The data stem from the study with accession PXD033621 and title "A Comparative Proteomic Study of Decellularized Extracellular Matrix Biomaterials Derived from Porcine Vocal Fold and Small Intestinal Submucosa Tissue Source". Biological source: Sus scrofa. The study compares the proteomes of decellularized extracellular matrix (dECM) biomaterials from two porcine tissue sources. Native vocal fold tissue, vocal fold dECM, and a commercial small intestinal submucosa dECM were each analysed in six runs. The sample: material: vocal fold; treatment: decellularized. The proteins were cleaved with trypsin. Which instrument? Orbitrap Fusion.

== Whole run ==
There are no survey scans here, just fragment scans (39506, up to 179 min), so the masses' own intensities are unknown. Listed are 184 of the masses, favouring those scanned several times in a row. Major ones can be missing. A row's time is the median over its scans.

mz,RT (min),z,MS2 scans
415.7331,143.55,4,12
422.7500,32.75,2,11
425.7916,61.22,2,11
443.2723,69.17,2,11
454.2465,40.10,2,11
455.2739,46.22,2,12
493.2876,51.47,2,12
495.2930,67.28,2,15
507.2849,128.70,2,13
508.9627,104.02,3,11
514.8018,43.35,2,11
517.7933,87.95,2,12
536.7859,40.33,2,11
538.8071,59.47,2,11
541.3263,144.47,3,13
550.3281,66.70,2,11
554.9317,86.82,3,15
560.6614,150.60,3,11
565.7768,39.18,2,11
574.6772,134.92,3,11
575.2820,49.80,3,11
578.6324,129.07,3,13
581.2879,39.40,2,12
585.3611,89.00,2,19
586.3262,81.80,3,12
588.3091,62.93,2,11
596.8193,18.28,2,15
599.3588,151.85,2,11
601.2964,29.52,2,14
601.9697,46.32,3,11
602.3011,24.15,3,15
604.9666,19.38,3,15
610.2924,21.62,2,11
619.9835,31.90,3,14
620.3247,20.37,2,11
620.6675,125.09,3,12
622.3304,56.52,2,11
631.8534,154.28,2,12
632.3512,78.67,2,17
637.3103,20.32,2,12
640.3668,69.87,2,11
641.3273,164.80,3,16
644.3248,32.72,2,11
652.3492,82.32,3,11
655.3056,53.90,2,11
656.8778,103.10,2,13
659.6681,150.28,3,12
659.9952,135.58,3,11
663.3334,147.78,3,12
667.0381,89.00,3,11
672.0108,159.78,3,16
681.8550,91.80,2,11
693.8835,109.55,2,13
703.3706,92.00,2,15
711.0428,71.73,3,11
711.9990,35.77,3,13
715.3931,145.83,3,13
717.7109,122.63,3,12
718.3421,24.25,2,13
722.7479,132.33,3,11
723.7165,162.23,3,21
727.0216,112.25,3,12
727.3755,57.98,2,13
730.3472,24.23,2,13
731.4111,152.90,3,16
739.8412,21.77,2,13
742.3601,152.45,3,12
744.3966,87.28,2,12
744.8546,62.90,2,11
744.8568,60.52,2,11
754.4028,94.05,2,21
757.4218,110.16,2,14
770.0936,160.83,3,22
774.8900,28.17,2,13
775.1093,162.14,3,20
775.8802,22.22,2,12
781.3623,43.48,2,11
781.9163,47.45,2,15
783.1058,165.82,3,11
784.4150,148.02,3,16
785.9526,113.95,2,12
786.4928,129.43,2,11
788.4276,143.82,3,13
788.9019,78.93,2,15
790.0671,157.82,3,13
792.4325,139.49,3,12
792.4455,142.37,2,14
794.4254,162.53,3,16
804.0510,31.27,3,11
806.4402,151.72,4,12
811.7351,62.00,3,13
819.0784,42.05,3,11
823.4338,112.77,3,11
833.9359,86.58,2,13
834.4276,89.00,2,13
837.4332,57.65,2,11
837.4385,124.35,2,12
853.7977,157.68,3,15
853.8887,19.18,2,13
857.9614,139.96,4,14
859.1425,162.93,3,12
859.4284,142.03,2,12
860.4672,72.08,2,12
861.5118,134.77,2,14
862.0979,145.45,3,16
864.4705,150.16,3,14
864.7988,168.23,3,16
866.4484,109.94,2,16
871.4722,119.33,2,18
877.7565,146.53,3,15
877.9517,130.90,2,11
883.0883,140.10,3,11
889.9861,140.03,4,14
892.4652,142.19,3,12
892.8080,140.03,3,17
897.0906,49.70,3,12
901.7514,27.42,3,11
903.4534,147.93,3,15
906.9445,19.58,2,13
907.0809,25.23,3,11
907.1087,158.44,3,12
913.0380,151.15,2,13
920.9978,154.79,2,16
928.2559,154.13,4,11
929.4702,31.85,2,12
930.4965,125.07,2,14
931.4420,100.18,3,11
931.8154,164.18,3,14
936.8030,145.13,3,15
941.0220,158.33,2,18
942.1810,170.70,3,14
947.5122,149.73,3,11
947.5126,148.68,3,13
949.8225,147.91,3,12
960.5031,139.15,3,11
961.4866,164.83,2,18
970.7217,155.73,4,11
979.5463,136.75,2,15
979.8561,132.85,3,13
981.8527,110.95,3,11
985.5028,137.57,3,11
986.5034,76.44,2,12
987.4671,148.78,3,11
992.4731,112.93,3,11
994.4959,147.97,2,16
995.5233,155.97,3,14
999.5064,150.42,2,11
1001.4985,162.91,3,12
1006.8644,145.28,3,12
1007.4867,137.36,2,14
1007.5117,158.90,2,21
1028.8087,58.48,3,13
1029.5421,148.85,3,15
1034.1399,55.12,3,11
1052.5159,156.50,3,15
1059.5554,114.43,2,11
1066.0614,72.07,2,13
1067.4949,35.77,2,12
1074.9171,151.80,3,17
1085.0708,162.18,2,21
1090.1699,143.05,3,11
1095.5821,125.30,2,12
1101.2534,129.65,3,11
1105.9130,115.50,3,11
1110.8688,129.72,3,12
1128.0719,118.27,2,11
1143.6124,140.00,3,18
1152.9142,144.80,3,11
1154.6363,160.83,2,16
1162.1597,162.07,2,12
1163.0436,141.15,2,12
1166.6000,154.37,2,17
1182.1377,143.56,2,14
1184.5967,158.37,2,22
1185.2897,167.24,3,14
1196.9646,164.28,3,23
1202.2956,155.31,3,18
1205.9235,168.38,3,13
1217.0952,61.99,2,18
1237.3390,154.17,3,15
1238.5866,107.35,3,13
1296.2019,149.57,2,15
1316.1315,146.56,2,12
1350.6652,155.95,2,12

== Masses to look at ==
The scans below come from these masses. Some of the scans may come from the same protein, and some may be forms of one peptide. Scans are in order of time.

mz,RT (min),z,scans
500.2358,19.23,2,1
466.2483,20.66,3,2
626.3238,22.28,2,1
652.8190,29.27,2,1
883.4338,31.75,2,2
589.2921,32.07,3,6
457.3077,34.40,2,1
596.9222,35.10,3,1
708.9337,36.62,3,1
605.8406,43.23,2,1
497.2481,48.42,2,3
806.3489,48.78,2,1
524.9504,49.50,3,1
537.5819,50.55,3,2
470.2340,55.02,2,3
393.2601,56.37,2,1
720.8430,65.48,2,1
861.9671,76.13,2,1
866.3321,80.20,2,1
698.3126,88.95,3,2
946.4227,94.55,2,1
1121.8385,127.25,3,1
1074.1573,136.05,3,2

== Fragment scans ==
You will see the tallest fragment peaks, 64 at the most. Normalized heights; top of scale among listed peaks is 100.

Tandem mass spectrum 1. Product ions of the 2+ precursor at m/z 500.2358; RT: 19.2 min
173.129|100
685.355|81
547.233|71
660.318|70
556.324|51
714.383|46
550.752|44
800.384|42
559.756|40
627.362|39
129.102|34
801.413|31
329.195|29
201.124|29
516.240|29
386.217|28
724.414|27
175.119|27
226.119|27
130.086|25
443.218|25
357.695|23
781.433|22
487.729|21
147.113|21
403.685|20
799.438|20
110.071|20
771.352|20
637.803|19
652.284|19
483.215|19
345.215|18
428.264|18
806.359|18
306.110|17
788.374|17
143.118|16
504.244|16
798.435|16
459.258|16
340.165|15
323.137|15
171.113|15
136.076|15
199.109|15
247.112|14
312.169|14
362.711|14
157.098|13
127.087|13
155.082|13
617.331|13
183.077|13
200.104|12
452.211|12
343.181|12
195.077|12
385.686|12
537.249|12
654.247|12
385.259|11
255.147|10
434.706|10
Leading candidate: NPQIC(cm)GPGR (0.99)
Source protein: Latent-transforming growth factor beta-binding protein 4 (A0A480KBI3)
Annotated peaks: 175.119: y_1, 195.077: b_2-NH3, 312.169: a_3, 323.137: b_3-NH3, 329.195: y_3, 340.165: b_3, 386.217: y_4, 434.706: y_8-NH3^2+, 443.218: y_8^2+, 547.233: y_5, 660.318: y_6, 771.352: y_7-NH3, 788.374: y_7

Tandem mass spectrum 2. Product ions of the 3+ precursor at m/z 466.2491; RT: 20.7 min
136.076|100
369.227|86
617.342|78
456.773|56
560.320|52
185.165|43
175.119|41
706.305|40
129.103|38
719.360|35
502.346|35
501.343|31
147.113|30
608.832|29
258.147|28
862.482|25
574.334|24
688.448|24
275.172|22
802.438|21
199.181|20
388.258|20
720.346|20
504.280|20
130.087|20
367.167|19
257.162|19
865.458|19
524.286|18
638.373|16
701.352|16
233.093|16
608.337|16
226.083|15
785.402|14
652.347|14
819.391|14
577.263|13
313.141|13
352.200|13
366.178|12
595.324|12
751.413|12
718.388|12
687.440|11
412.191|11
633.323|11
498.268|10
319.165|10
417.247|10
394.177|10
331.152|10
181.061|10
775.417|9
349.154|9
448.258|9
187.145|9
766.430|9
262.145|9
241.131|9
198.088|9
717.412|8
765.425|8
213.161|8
Leading candidate: YNTRPLGPEPPR (0.99)
Source protein: Latent-transforming growth factor beta-binding protein 4 (A0A480KBI3)
Annotated peaks: 136.076: imm Y, 175.119: y_1, 352.200: y_3-NH3, 369.227: y_3, 498.268: y_4, 560.320: y_10^2+, 595.324: y_5, 608.337: y_11-H2O^2+, 608.832: y_11-NH3^2+, 617.342: y_11^2+, 652.347: y_6, 765.425: y_7, 785.402: b_7-NH3, 862.482: y_8

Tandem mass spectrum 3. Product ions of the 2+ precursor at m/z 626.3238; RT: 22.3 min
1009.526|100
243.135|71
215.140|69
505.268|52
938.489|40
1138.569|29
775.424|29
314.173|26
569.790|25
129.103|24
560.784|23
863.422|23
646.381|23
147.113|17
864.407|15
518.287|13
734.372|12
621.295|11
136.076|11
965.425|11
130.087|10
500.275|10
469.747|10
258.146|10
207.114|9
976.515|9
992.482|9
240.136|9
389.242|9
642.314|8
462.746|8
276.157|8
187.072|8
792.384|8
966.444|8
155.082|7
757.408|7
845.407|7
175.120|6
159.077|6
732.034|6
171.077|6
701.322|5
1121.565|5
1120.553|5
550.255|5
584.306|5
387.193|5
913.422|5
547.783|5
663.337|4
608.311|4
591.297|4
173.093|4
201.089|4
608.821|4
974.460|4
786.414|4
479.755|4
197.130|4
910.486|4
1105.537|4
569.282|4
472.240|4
Leading candidate: IEAYEKELEK (0.90)
Source protein: ATP synthase peripheral stalk subunit d, mitochondrial (ATP5PD, A0A8D0MU98)
Annotated peaks: 129.103: y_1-H2O, 130.087: y_1-NH3, 136.076: imm Y, 147.113: y_1, 173.093: internal-EA-CO, 201.089: internal-EA, 215.140: a_2, 243.135: b_2, 258.146: y_2-H2O, 276.157: y_2, 314.173: b_3, 387.193: internal-EKE, 389.242: y_3, 469.747: y_7^2+, 479.755: b_8-H2O^2+, 500.275: y_4-H2O, 505.268: y_8^2+, 518.287: y_4, 550.255: internal-YEKE, 560.784: y_9-H2O^2+, 569.790: y_9^2+, 646.381: y_5, 734.372: b_6, 757.408: y_6-H2O, 775.424: y_6, 845.407: b_7-H2O, 863.422: b_7, 938.489: y_7, 1009.526: y_8, 1120.553: y_9-H2O, 1121.565: y_9-H2O M+1, 1138.569: y_9

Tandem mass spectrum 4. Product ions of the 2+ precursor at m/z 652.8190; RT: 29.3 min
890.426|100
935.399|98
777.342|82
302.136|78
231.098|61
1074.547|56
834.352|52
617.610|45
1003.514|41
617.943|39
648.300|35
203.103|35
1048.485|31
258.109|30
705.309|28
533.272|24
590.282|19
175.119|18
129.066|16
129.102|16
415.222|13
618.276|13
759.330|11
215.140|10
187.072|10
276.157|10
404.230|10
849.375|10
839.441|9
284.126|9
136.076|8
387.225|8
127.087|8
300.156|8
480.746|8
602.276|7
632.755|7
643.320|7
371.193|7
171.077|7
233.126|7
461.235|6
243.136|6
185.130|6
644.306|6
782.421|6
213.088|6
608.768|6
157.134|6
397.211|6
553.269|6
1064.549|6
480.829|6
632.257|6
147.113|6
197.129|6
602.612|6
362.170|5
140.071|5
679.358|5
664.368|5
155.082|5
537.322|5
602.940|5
Leading candidate: TEALLEDEQTR (0.99)
Source protein: Ribosome-binding protein 1 (A0A8D0NW26)
Annotated peaks: 157.134: internal-AL-CO, 175.119: y_1, 185.130: internal-AL, 203.103: a_2, 213.088: b_2-H2O, 215.140: internal-LE-CO, 231.098: b_2, 243.136: internal-LE, 258.109: internal-EQ, 284.126: b_3-H2O, 302.136: b_3, 387.225: a_4, 397.211: b_4-H2O, 404.230: y_3, 415.222: b_4, 533.272: y_4, 644.306: prec-NH3^2+, 648.300: y_5, 759.330: y_6-H2O, 777.342: y_6, 890.426: y_7, 1003.514: y_8, 1074.547: y_9

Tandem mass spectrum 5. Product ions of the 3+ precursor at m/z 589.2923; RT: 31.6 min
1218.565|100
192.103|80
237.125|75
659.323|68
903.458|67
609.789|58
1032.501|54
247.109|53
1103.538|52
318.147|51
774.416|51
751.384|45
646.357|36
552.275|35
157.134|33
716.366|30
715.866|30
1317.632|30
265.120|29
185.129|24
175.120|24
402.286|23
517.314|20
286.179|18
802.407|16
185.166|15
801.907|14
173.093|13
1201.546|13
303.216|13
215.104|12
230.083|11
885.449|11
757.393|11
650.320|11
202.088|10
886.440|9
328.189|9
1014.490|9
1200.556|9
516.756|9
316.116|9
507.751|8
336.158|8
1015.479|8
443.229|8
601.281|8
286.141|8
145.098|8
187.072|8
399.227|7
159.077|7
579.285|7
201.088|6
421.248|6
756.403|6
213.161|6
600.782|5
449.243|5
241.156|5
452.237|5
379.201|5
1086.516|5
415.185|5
Leading candidate: YTALVDAEEQEDVKR (0.99)
Source protein: ATP synthase peripheral stalk subunit d, mitochondrial (ATP5PD, A0A8D0MU98)
Annotated peaks: 145.098: internal-TA-CO, 157.134: internal-AL-CO, 159.077: internal-DA-CO, 173.093: internal-TA, 175.120: y_1, 185.129: internal-AL, 185.166: internal-LV-CO, 187.072: internal-DA, 201.088: internal-AE, 213.161: internal-LV, 215.104: internal-VD, 237.125: a_2, 247.109: b_2-H2O, 265.120: b_2, 286.141: internal-VDA, 286.179: internal-TAL, 303.216: y_2, 316.116: internal-DAE, 318.147: b_3-H2O, 328.189: internal-LVD, 336.158: b_3, 379.201: y_6-NH3^2+, 399.227: internal-ALVD, 402.286: y_3, 415.185: internal-VDAE, 421.248: a_4, 443.229: y_7-H2O^2+, 449.243: b_4, 452.237: y_7^2+, 507.751: y_8-H2O^2+, 516.756: y_8^2+, 517.314: y_4, 552.275: y_9^2+, 600.782: y_10-H2O^2+, 601.281: y_10-H2O^2+ M+1, 609.789: y_10^2+, 646.357: y_5, 650.320: y_11-H2O^2+, 659.323: y_11^2+, 715.866: y_12^2+, 716.366: b_7-H2O, 751.384: y_13^2+, 756.403: y_6-H2O, 757.393: y_6-NH3, 774.416: y_6, 801.907: y_14^2+, 802.407: y_14^2+ M+1, 885.449: y_7-H2O, 886.440: y_7-NH3, 903.458: y_7, 1014.490: y_8-H2O, 1015.479: y_8-NH3, 1032.501: y_8, 1086.516: y_9-NH3, 1103.538: y_9, 1200.556: y_10-H2O, 1201.546: y_10-NH3, 1218.565: y_10, 1317.632: y_11

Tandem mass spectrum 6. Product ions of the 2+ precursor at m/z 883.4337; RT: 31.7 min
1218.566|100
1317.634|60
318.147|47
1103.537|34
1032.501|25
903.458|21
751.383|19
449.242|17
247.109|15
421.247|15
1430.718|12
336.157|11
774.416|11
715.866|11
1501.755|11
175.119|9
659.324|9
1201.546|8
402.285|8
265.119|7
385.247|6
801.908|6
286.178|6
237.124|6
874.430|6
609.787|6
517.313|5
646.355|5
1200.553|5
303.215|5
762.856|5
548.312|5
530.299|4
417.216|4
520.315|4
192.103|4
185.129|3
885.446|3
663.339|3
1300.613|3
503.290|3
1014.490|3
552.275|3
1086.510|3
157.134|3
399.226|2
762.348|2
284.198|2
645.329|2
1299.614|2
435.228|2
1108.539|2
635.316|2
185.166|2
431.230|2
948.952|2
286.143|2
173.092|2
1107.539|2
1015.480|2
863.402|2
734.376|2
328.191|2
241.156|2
Same neutral mass as scan 5, in a different charge state and at about the same time. Shared peaks include that scan's y_9^2+, y_10, y_10^2+, y_11, y_11^2+, y_12^2+, y_13^2+ and y_14^2+.
Leading candidate: YTALVDAEEQEDVKR (0.99)
Source protein: ATP synthase peripheral stalk subunit d, mitochondrial (ATP5PD, A0A8D0MU98)
Annotated peaks: 157.134: internal-AL-CO, 173.092: internal-TA, 175.119: y_1, 185.129: internal-AL, 237.124: a_2, 247.109: b_2-H2O, 265.119: b_2, 284.198: internal-ALV, 286.143: internal-VDA, 286.178: internal-TAL, 303.215: y_2, 318.147: b_3-H2O, 328.191: internal-LVD, 336.157: b_3, 385.247: internal-TALV, 399.226: internal-ALVD, 402.285: y_3, 421.247: a_4, 431.230: b_4-H2O, 449.242: b_4, 517.313: y_4, 520.315: a_5, 530.299: b_5-H2O, 548.312: b_5, 552.275: y_9^2+, 609.787: y_10^2+, 645.329: b_6-H2O, 646.355: y_5, 659.324: y_11^2+, 663.339: b_6, 715.866: y_12^2+, 734.376: b_7, 751.383: y_13^2+, 774.416: y_6, 801.908: y_14^2+, 874.430: prec-H2O^2+, 885.446: y_7-H2O, 903.458: y_7, 1014.490: y_8-H2O, 1015.480: y_8-NH3, 1032.501: y_8, 1086.510: y_9-NH3, 1103.537: y_9, 1200.553: y_10-H2O, 1201.546: y_10-NH3, 1218.566: y_10, 1299.614: y_11-H2O, 1300.613: y_11-NH3, 1317.634: y_11, 1430.718: y_12, 1501.755: y_13

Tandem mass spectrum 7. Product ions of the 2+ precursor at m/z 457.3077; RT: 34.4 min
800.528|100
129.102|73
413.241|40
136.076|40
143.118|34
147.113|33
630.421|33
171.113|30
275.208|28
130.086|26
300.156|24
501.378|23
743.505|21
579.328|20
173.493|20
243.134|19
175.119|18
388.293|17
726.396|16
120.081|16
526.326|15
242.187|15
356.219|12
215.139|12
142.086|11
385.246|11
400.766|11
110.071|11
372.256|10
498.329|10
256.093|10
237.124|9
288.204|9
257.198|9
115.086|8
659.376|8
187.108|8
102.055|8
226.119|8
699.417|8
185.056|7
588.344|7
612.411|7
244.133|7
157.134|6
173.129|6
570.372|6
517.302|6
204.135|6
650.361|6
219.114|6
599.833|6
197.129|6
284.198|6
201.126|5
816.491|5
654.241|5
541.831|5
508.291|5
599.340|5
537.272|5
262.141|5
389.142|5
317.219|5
Leading candidate: IGLEIIKK (0.99)
Source protein: 60 kDa heat shock protein, mitochondrial (F1SMZ7)
Annotated peaks: 102.055: imm E, 129.102: y_1-H2O, 130.086: y_1-NH3, 143.118: a_2, 147.113: y_1, 171.113: b_2, 215.139: internal-LE-CO, 242.187: internal-IK, 243.134: internal-LE, 257.198: y_2-H2O, 275.208: y_2, 284.198: b_3, 300.156: internal-GLE, 356.219: internal-LEI, 372.256: y_6^2+, 385.246: a_4, 388.293: y_3, 400.766: y_7^2+, 413.241: b_4, 498.329: a_5, 501.378: y_4, 526.326: b_5, 612.411: y_5-H2O, 630.421: y_5, 743.505: y_6, 800.528: y_7

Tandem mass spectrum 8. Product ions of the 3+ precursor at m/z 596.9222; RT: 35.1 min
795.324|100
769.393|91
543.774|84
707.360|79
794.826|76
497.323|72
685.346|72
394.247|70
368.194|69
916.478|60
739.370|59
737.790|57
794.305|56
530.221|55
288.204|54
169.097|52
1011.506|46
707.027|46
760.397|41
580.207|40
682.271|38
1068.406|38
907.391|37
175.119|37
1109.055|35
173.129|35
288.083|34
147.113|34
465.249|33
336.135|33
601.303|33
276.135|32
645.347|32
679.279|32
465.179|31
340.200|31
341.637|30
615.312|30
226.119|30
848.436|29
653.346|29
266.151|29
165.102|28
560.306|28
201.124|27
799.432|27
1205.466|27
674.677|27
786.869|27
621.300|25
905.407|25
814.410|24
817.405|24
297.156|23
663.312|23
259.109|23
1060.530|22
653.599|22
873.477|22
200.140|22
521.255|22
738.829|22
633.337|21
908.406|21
Leading candidate: LSPQGTHC(cm)LDVDEC(cm)R (0.99)
Source protein: Latent-transforming growth factor beta-binding protein 4 (A0A480KBI3)
Annotated peaks: 173.129: a_2, 175.119: y_1, 201.124: b_2, 336.135: y_2, 465.179: y_3, 465.249: b_5-H2O, 530.221: y_13^3+, 580.207: y_4, 679.279: y_5, 682.271: y_11^2+, 737.790: y_12-NH3^2+, 794.305: y_6, 794.826: y_13^2+, 795.324: y_13^2+ M+1, 907.391: y_7, 1068.406: y_8, 1205.466: y_9

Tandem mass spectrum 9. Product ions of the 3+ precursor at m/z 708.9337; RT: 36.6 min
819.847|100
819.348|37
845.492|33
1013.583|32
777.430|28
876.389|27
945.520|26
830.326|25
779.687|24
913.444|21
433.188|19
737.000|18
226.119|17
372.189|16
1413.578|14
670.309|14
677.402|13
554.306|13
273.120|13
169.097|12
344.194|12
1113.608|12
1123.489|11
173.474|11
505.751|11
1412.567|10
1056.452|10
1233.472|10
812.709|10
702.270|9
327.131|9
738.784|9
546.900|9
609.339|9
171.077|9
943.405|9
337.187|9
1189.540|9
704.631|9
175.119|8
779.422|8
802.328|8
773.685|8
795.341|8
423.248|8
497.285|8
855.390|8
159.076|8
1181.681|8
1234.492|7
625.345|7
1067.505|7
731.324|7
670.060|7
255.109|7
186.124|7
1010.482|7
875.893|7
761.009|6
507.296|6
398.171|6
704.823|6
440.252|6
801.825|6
Leading candidate: TGC(cm)TDINEC(cm)EIGAHNC(cm)DR (0.90)
Source protein: Fibrillin-1 (FBN1, Q9TV36)
Annotated peaks: 159.076: b_2, 175.119: y_1, 273.120: y_2-NH3, 702.270: y_5, 738.784: y_12^2+, 830.326: y_7, 943.405: y_8, 1233.472: y_10
Probably mixed in: GTNVLPQC(cm)QGGSC(cm)VTKPC(cm)R, 3+, precursor 707.98. Ions: 372.189: b_4, 433.188: y_3, 1123.489: y_10, 1412.567: y_12

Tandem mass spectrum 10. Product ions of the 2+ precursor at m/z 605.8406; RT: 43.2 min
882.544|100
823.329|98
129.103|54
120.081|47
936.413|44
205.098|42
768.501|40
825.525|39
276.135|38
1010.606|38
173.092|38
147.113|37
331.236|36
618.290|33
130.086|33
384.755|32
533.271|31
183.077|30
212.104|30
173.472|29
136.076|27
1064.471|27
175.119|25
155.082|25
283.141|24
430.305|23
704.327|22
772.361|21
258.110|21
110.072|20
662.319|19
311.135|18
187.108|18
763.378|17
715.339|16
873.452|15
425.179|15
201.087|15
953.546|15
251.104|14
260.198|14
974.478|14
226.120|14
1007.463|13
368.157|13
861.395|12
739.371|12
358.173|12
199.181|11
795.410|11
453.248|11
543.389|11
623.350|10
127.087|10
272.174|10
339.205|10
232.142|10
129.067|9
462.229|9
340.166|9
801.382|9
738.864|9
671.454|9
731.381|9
Leading candidate: EAGAGGPQLVALK (0.99)
Source protein: Laminin subunit beta-3 (A0A4X1THV0)
Annotated peaks: 129.103: y_1-H2O, 130.086: y_1-NH3, 147.113: y_1, 173.092: a_2, 183.077: b_2-H2O, 201.087: b_2, 212.104: internal-GGP, 258.110: b_3, 260.198: y_2, 283.141: internal-GPQ, 311.135: b_4-H2O, 331.236: y_3, 339.205: internal-PQL, 340.166: internal-GGPQ, 368.157: b_5-H2O, 384.755: y_7^2+, 425.179: b_6-H2O, 430.305: y_4, 543.389: y_5, 671.454: y_6, 763.378: b_9-H2O, 768.501: y_7, 825.525: y_8, 882.544: y_9, 1010.606: y_11

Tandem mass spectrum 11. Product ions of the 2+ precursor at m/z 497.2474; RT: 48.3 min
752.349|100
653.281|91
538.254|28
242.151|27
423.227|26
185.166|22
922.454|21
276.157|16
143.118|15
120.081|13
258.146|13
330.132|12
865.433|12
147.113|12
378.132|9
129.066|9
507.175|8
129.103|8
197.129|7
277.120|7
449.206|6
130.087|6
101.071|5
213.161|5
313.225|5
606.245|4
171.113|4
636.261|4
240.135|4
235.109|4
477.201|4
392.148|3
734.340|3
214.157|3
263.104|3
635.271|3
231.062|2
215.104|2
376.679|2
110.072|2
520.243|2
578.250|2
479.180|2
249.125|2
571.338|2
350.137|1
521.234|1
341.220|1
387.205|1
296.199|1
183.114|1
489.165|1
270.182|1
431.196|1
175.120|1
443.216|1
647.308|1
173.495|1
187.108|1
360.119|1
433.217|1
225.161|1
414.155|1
Leading candidate: AGLVDDFEK (0.99)
Source protein: ATP synthase peripheral stalk subunit d, mitochondrial (ATP5PD, A0A8D0MU98)
Annotated peaks: 101.071: a_2, 120.081: imm F, 129.066: b_2, 129.103: y_1-H2O, 130.087: y_1-NH3, 143.118: internal-GL-CO, 147.113: y_1, 171.113: internal-GL, 185.166: internal-LV-CO, 187.108: internal-VD-CO, 213.161: internal-LV, 214.157: a_3, 215.104: internal-VD, 231.062: internal-DD, 235.109: internal-DF-CO, 242.151: b_3, 249.125: internal-FE-CO, 258.146: y_2-H2O, 263.104: internal-DF, 270.182: internal-GLV, 276.157: y_2, 277.120: internal-FE, 313.225: a_4, 330.132: internal-VDD, 341.220: b_4, 376.679: y_6^2+, 378.132: internal-DDF, 392.148: internal-DFE, 423.227: y_3, 433.217: y_7^2+, 443.216: internal-LVDD, 477.201: internal-VDDF, 507.175: internal-DDFE, 520.243: y_4-H2O, 538.254: y_4, 635.271: y_5-H2O, 653.281: y_5, 734.340: y_6-H2O, 752.349: y_6, 865.433: y_7, 922.454: y_8

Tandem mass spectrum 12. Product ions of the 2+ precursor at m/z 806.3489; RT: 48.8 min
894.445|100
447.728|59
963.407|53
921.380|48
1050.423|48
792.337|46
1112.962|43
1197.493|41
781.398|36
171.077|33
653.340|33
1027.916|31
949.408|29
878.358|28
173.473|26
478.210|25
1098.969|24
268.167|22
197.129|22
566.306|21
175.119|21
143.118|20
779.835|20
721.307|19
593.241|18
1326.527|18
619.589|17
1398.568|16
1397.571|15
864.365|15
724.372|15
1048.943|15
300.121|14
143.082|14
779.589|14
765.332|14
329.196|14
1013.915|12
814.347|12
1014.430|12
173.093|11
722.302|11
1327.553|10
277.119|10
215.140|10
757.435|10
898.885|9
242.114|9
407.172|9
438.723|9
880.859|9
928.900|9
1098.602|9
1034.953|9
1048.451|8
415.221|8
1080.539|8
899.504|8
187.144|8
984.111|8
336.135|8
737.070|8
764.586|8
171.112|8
Leading candidate: LTAEFEEAQDAAC(cm)R (0.99)
Source protein: Ribosome-binding protein 1 (A0A8D0NW26)
Annotated peaks: 175.119: y_1, 187.144: a_2, 197.129: b_2-H2O, 215.140: b_2, 268.167: b_3-H2O, 336.135: y_2, 407.172: y_3, 415.221: b_4, 478.210: y_4, 593.241: y_5, 721.307: y_6, 792.337: y_7, 921.380: y_8, 1050.423: y_9, 1197.493: y_10, 1326.527: y_11, 1397.571: y_12, 1398.568: y_12 M+1

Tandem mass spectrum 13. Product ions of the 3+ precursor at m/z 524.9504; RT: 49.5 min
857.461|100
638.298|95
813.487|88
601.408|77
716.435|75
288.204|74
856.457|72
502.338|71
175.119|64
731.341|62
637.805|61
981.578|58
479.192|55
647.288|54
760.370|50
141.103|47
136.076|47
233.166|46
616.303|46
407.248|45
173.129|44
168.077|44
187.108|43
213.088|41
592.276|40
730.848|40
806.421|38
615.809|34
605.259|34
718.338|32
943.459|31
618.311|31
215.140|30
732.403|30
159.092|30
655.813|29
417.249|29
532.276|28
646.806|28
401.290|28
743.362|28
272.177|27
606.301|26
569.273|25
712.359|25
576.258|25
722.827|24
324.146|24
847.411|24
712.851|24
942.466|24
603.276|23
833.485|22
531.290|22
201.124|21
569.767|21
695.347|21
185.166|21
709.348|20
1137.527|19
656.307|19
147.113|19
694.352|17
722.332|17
Leading candidate: IPDHEPAPDVTILR (0.99)
Source protein: Ribosome-binding protein 1 (A0A8D0NW26)
Annotated peaks: 175.119: y_1, 288.204: y_2, 401.290: y_3, 407.248: y_7^2+, 479.192: internal-PDHE, 502.338: y_4, 592.276: b_5, 601.408: y_5, 716.435: y_6, 760.370: b_7, 813.487: y_7, 981.578: y_9

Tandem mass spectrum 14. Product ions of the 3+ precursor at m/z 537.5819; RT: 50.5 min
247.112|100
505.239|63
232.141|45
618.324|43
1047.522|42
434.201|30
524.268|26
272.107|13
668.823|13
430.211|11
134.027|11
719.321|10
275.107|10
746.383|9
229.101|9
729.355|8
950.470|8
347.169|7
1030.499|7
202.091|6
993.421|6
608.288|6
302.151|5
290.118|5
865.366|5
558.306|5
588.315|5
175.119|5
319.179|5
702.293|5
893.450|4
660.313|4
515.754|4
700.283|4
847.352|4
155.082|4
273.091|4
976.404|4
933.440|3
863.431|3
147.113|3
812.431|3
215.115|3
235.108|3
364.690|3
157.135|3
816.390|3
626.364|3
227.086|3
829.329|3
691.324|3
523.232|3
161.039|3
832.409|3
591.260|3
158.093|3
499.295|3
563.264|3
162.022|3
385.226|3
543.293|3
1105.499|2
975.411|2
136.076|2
Leading candidate: C(cm)IC(cm)KPGFQLASDGR (0.99)
Source protein: Fibrillin-1 (FBN1, Q9TV36)
Annotated peaks: 134.027: a_1, 155.082: internal-PG, 158.093: y_1-NH3, 175.119: y_1, 215.115: y_2-NH3, 232.141: y_2, 247.112: a_2, 275.107: b_2, 290.118: internal-C(cm)K, 302.151: internal-PGF, 347.169: y_3, 364.690: y_7-H2O^2+, 430.211: internal-PGFQ, 434.201: y_4, 505.239: y_5, 515.754: y_10-NH3^2+, 524.268: y_10^2+, 543.293: internal-PGFQL, 588.315: y_11^2+, 618.324: y_6, 660.313: y_12-NH3^2+, 668.823: y_12^2+, 700.283: b_6-H2O, 729.355: y_7-NH3, 746.383: y_7, 847.352: b_7-H2O, 865.366: b_7, 893.450: y_8, 933.440: y_9-NH3, 950.470: y_9, 975.411: b_8-H2O, 993.421: b_8, 1030.499: y_10-NH3, 1047.522: y_10

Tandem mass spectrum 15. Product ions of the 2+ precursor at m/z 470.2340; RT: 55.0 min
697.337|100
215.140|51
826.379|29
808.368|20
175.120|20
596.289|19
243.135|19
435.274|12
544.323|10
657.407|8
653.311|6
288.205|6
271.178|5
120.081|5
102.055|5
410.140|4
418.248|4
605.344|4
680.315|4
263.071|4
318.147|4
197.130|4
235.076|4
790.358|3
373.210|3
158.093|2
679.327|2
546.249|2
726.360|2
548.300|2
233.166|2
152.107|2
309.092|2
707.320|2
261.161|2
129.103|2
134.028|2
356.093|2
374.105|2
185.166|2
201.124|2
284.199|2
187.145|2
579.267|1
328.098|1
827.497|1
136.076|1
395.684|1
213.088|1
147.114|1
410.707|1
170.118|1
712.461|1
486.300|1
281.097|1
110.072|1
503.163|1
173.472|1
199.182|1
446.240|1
Leading candidate: LETC(cm)FLR (0.99)
Source protein: Fibrillin-1 (FBN1, Q9TV36)
Annotated peaks: 102.055: imm E, 120.081: imm F, 158.093: y_1-NH3, 175.120: y_1, 215.140: a_2, 233.166: internal-FL-CO, 235.076: internal-TC(cm)-CO, 243.135: b_2, 261.161: internal-FL, 263.071: internal-TC(cm), 271.178: y_2-NH3, 281.097: internal-C(cm)F-CO, 288.205: y_2, 309.092: internal-C(cm)F, 410.140: internal-TC(cm)F, 418.248: y_3-NH3, 435.274: y_3, 579.267: y_4-NH3, 596.289: y_4, 679.327: y_5-H2O, 680.315: y_5-NH3, 697.337: y_5, 808.368: y_6-H2O, 826.379: y_6

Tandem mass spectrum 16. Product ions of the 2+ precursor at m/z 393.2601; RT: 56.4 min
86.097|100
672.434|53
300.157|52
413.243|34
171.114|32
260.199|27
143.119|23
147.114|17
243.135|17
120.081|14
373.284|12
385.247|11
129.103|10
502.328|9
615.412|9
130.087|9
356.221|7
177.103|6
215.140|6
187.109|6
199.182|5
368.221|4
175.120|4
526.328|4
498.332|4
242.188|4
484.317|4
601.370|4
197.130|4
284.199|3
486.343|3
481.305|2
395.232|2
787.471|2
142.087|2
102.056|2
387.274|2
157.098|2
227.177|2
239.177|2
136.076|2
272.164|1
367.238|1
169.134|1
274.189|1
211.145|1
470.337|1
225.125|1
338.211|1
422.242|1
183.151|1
Relative to scan 7, the neutral mass is about 128.10 Da lighter. Shared peaks include that scan's b_2, b_3, b_4, b_5 and y_1. Shifted by that mass: that scan's y_3 to 260.199 (y_2 here), y_4 to 373.284 (y_3 here), y_5 to 502.328 (y_4 here), y_6 to 615.412 (y_5 here), y_7 to 672.434 (y_6 here).
Leading candidate: IGLEIIK (0.99)
Source protein: 60 kDa heat shock protein, mitochondrial (F1SMZ7)
Annotated peaks: 86.097: imm L/I, 102.056: imm E, 129.103: y_1-H2O, 130.087: y_1-NH3, 143.119: a_2, 147.114: y_1, 171.114: b_2, 199.182: internal-II-CO, 215.140: internal-LE-CO, 225.125: internal-LE-H2O, 227.177: internal-II, 242.188: y_2-H2O, 243.135: internal-LE, 260.199: y_2, 284.199: b_3, 300.157: internal-GLE, 338.211: internal-LEI-H2O, 356.221: internal-LEI, 373.284: y_3, 385.247: a_4, 395.232: b_4-H2O, 413.243: b_4, 484.317: y_4-H2O, 498.332: a_5, 502.328: y_4, 526.328: b_5, 615.412: y_5, 672.434: y_6

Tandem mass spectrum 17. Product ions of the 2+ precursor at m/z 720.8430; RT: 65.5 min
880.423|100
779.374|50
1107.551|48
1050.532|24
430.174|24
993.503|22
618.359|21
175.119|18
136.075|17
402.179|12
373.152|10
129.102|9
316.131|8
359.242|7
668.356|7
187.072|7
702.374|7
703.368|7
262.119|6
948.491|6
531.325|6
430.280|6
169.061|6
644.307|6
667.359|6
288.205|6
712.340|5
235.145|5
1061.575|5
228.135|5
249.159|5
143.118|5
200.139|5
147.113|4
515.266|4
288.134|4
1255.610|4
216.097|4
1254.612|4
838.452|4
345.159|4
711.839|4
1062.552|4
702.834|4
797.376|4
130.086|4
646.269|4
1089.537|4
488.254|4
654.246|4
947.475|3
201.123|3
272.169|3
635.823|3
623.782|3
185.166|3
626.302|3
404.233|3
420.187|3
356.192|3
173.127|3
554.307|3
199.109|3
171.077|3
Leading candidate: EGFGGLTC(cm)STAAIR (0.99)
Source protein: Laminin subunit beta-3 (A0A4X1THV0)
Annotated peaks: 169.061: b_2-H2O, 175.119: y_1, 187.072: b_2, 228.135: internal-GGL, 262.119: internal-GFG, 288.205: y_2, 316.131: b_3-H2O, 359.242: y_3, 373.152: b_4-H2O, 430.174: b_5-H2O, 430.280: y_4, 488.254: y_9-H2O^2+, 531.325: y_5, 618.359: y_6, 644.307: b_7-H2O, 711.839: prec-H2O^2+, 712.340: prec-NH3^2+, 779.374: y_7, 880.423: y_8, 993.503: y_9, 1050.532: y_10, 1089.537: y_11-H2O, 1107.551: y_11, 1254.612: y_12, 1255.610: y_12 M+1

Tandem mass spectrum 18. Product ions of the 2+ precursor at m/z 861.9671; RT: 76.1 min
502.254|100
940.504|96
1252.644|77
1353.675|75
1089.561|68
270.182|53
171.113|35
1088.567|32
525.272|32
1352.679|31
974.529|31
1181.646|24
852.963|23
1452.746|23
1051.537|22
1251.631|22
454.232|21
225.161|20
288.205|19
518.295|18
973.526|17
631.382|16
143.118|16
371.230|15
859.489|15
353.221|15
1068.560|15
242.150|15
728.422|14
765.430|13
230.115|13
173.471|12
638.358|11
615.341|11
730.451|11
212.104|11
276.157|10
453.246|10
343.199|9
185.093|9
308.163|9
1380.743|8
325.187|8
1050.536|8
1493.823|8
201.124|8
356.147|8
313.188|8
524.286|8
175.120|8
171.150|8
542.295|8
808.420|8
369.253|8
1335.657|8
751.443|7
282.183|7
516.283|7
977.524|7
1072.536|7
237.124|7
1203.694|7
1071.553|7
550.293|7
Leading candidate: QTLQALQPDLLPEEK (0.99)
Source protein: Laminin subunit beta-3 (A0A4X1THV0)
Annotated peaks: 212.104: b_2-H2O, 230.115: b_2, 276.157: y_2, 313.188: internal-LQA, 325.187: b_3-H2O, 343.199: b_3, 356.147: internal-PEE, 453.246: b_4-H2O, 454.232: b_4-NH3, 502.254: y_4, 524.286: b_5-H2O, 525.272: b_5-NH3, 542.295: b_5, 615.341: y_5, 638.358: b_6-NH3, 728.422: y_6, 765.430: b_7-H2O, 852.963: prec-H2O^2+, 940.504: y_8, 1051.537: y_9-NH3, 1068.560: y_9, 1181.646: y_10, 1380.743: y_12, 1493.823: y_13
Probably mixed in: VAVVTYNNEVITEIR, 2+, precursor 860.47. Ions: 171.113: b_2, 175.120: y_1, 270.182: b_3, 288.205: y_2, 369.253: b_4, 518.295: y_4, 631.382: y_5, 730.451: y_6, 859.489: y_7, 1089.561: b_10

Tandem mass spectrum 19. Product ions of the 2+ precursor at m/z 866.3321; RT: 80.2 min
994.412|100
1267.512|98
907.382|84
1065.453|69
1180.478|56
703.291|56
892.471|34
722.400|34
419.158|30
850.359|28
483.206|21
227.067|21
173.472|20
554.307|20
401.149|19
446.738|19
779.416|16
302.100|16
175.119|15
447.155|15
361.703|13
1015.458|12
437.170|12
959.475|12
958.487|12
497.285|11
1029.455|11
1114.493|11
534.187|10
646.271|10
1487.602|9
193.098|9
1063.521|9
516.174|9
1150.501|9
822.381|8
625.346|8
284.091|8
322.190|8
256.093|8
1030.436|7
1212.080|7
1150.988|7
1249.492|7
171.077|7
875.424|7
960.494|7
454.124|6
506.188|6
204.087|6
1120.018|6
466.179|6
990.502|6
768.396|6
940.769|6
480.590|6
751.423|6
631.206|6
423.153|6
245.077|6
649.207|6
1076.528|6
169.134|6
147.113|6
Leading candidate: EDGYSDASGFGYC(cm)FR (0.99)
Source protein: Latent-transforming growth factor beta-binding protein 4 (A0A480KBI3)
Annotated peaks: 175.119: y_1, 227.067: b_2-H2O, 245.077: b_2, 284.091: b_3-H2O, 302.100: b_3, 322.190: y_2, 423.153: internal-DGYS, 437.170: internal-YSDA, 447.155: b_4-H2O, 466.179: y_3-NH3, 483.206: y_3, 534.187: b_5-H2O, 646.271: y_4, 649.207: b_6-H2O, 703.291: y_5, 850.359: y_6, 907.382: y_7, 994.412: y_8, 1065.453: y_9, 1180.478: y_10, 1249.492: y_11-H2O, 1267.512: y_11, 1487.602: y_13

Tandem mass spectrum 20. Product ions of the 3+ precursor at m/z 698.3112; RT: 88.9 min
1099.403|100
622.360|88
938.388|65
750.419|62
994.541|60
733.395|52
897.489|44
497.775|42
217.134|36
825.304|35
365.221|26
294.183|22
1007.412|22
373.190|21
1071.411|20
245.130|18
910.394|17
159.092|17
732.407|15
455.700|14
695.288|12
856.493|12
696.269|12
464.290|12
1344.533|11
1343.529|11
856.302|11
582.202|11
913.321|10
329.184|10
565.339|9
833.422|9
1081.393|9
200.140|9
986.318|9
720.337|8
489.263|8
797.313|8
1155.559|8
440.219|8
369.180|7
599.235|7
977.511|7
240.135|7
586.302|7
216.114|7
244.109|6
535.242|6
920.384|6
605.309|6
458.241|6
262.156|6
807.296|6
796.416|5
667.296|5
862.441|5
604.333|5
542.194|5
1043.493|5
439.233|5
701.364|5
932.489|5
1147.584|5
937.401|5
Leading candidate: GWGPHC(cm)EIC(cm)PFQGTVAFK (0.99)
Source protein: Fibrillin-1 (FBN1, Q9TV36)
Annotated peaks: 159.092: imm W, 216.114: a_2, 217.134: internal-PF-CO, 244.109: b_2, 245.130: internal-PF, 294.183: y_2, 329.184: internal-GTVA, 365.221: y_3, 373.190: internal-PFQ, 464.290: y_4, 489.263: y_9-NH3^2+, 497.775: y_9^2+, 535.242: b_5, 565.339: y_5, 622.360: y_6, 732.407: y_7-H2O, 733.395: y_7-NH3, 750.419: y_7, 797.313: a_7, 807.296: b_7-H2O, 825.304: b_7, 897.489: y_8, 910.394: a_8, 920.384: b_8-H2O, 938.388: b_8, 977.511: y_9-NH3, 994.541: y_9, 1071.411: a_9, 1081.393: b_9-H2O, 1099.403: b_9, 1155.559: y_10, 1343.529: b_11, 1344.533: b_11 M+1

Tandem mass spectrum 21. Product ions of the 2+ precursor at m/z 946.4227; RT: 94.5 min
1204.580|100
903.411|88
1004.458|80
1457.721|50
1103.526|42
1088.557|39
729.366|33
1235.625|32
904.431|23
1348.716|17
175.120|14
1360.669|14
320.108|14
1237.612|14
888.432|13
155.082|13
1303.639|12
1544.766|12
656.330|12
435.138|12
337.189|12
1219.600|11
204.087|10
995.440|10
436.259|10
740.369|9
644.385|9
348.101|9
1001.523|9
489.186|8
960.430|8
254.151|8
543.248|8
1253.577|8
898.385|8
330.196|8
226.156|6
Leading candidate: C(cm)WSPGVTVTPEMC(cm)PIR (0.99)
Source protein: Fibrillin-1 (FBN1, Q9TV36)
Annotated peaks: 155.082: internal-PG, 175.120: y_1, 254.151: internal-PGV, 320.108: a_2, 348.101: b_2, 435.138: b_3, 729.366: y_13^2+, 903.411: y_7, 1004.458: y_8, 1103.526: y_9, 1204.580: y_10, 1303.639: y_11, 1360.669: y_12, 1457.721: y_13, 1544.766: y_14

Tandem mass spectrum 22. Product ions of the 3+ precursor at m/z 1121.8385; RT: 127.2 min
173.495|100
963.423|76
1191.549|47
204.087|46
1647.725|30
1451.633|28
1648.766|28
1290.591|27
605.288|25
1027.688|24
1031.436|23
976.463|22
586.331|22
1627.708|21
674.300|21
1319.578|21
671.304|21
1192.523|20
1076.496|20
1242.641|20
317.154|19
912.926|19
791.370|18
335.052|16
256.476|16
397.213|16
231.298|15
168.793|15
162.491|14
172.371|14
Leading candidate: unidentified
A peptide near this m/z would explain some peaks: TNADLVSLSQEC(cm)PGIEPVC(cm)VDLGDWEATER, 3+, precursor 1121.51. Ions: 605.288: y_5, 791.370: y_6, 963.423: y_8, 1076.496: y_9, 1290.591: y_11, 1319.578: b_12, 1647.725: y_14

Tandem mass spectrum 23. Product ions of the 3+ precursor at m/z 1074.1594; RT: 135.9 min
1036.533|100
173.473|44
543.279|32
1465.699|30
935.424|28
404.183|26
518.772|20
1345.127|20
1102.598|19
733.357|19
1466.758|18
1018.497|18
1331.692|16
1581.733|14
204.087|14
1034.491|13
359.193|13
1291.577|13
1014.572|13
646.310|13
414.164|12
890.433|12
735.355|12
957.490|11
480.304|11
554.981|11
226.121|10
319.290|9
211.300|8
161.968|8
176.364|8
Leading candidate: NPVNYFAEVEQMAFDPSNMPPGIEPSPDK (0.90)
Source protein: Catalase (CAT, O62839)
Annotated peaks: 359.193: y_3, 414.164: internal-DPSN, 518.772: y_10^2+, 543.279: y_5, 733.357: y_14^2+, 735.355: b_6, 935.424: b_8, 1034.491: b_9, 1036.533: y_10, 1291.577: b_11, 1465.699: y_14

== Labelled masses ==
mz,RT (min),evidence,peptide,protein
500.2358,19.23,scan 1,NPQIC(cm)GPGR,Latent-transforming growth factor beta-binding protein 4 (A0A480KBI3)
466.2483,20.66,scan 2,YNTRPLGPEPPR,Latent-transforming growth factor beta-binding protein 4 (A0A480KBI3)
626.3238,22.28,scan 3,IEAYEKELEK,ATP5PD
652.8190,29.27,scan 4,TEALLEDEQTR,Ribosome-binding protein 1 (A0A8D0NW26)
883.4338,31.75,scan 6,YTALVDAEEQEDVKR,ATP5PD
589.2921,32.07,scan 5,YTALVDAEEQEDVKR,ATP5PD
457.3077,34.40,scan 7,IGLEIIKK,"60 kDa heat shock protein, mitochondrial (F1SMZ7)"
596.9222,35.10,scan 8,LSPQGTHC(cm)LDVDEC(cm)R,Latent-transforming growth factor beta-binding protein 4 (A0A480KBI3)
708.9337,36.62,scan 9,TGC(cm)TDINEC(cm)EIGAHNC(cm)DR,FBN1
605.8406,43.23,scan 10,EAGAGGPQLVALK,Laminin subunit beta-3 (A0A4X1THV0)
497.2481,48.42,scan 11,AGLVDDFEK,ATP5PD
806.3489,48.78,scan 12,LTAEFEEAQDAAC(cm)R,Ribosome-binding protein 1 (A0A8D0NW26)
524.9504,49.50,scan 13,IPDHEPAPDVTILR,Ribosome-binding protein 1 (A0A8D0NW26)
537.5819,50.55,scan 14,C(cm)IC(cm)KPGFQLASDGR,FBN1
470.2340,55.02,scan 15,LETC(cm)FLR,FBN1
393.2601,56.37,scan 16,IGLEIIK,"60 kDa heat shock protein, mitochondrial (F1SMZ7)"
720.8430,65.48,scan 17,EGFGGLTC(cm)STAAIR,Laminin subunit beta-3 (A0A4X1THV0)
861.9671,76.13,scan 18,QTLQALQPDLLPEEK,Laminin subunit beta-3 (A0A4X1THV0)
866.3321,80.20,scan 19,EDGYSDASGFGYC(cm)FR,Latent-transforming growth factor beta-binding protein 4 (A0A480KBI3)
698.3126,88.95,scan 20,GWGPHC(cm)EIC(cm)PFQGTVAFK,FBN1
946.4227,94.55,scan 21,C(cm)WSPGVTVTPEMC(cm)PIR,FBN1
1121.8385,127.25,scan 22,unassigned,-
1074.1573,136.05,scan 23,NPVNYFAEVEQMAFDPSNMPPGIEPSPDK,CAT

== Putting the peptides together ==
- Scans 1, 2, 8 and 19: 4 peptides of Latent-transforming growth factor beta-binding protein 4 (A0A480KBI3). These scans cover residues 198-212, 395-406, 481-489 and 507-521 of its 1574 residues.
- Scans 3, 5, 6 and 11: 3 peptides of ATP synthase peripheral stalk subunit d, mitochondrial (ATP5PD, A0A8D0MU98). These scans cover residues 74-82, 96-110 and 122-131 of its 171 residues.
- Scans 4, 12 and 13: 3 peptides of Ribosome-binding protein 1 (A0A8D0NW26). These scans cover residues 83-96, 1425-1435 and 1439-1452 of its 1566 residues.
- Scans 7 and 16: 2 peptides of 60 kDa heat shock protein, mitochondrial (F1SMZ7). These scans cover residues 463-470 of its 573 residues.
- Scans 9, 14, 15, 20 and 21: 5 peptides of Fibrillin-1 (FBN1, Q9TV36). These scans cover residues 365-380, 596-609, 955-961, 1318-1335 and 2370-2387 of its 2871 residues.
- Scans 10, 17 and 18: 3 peptides of Laminin subunit beta-3 (A0A4X1THV0). These scans cover residues 505-518, 661-675 and 760-772 of its 1173 residues.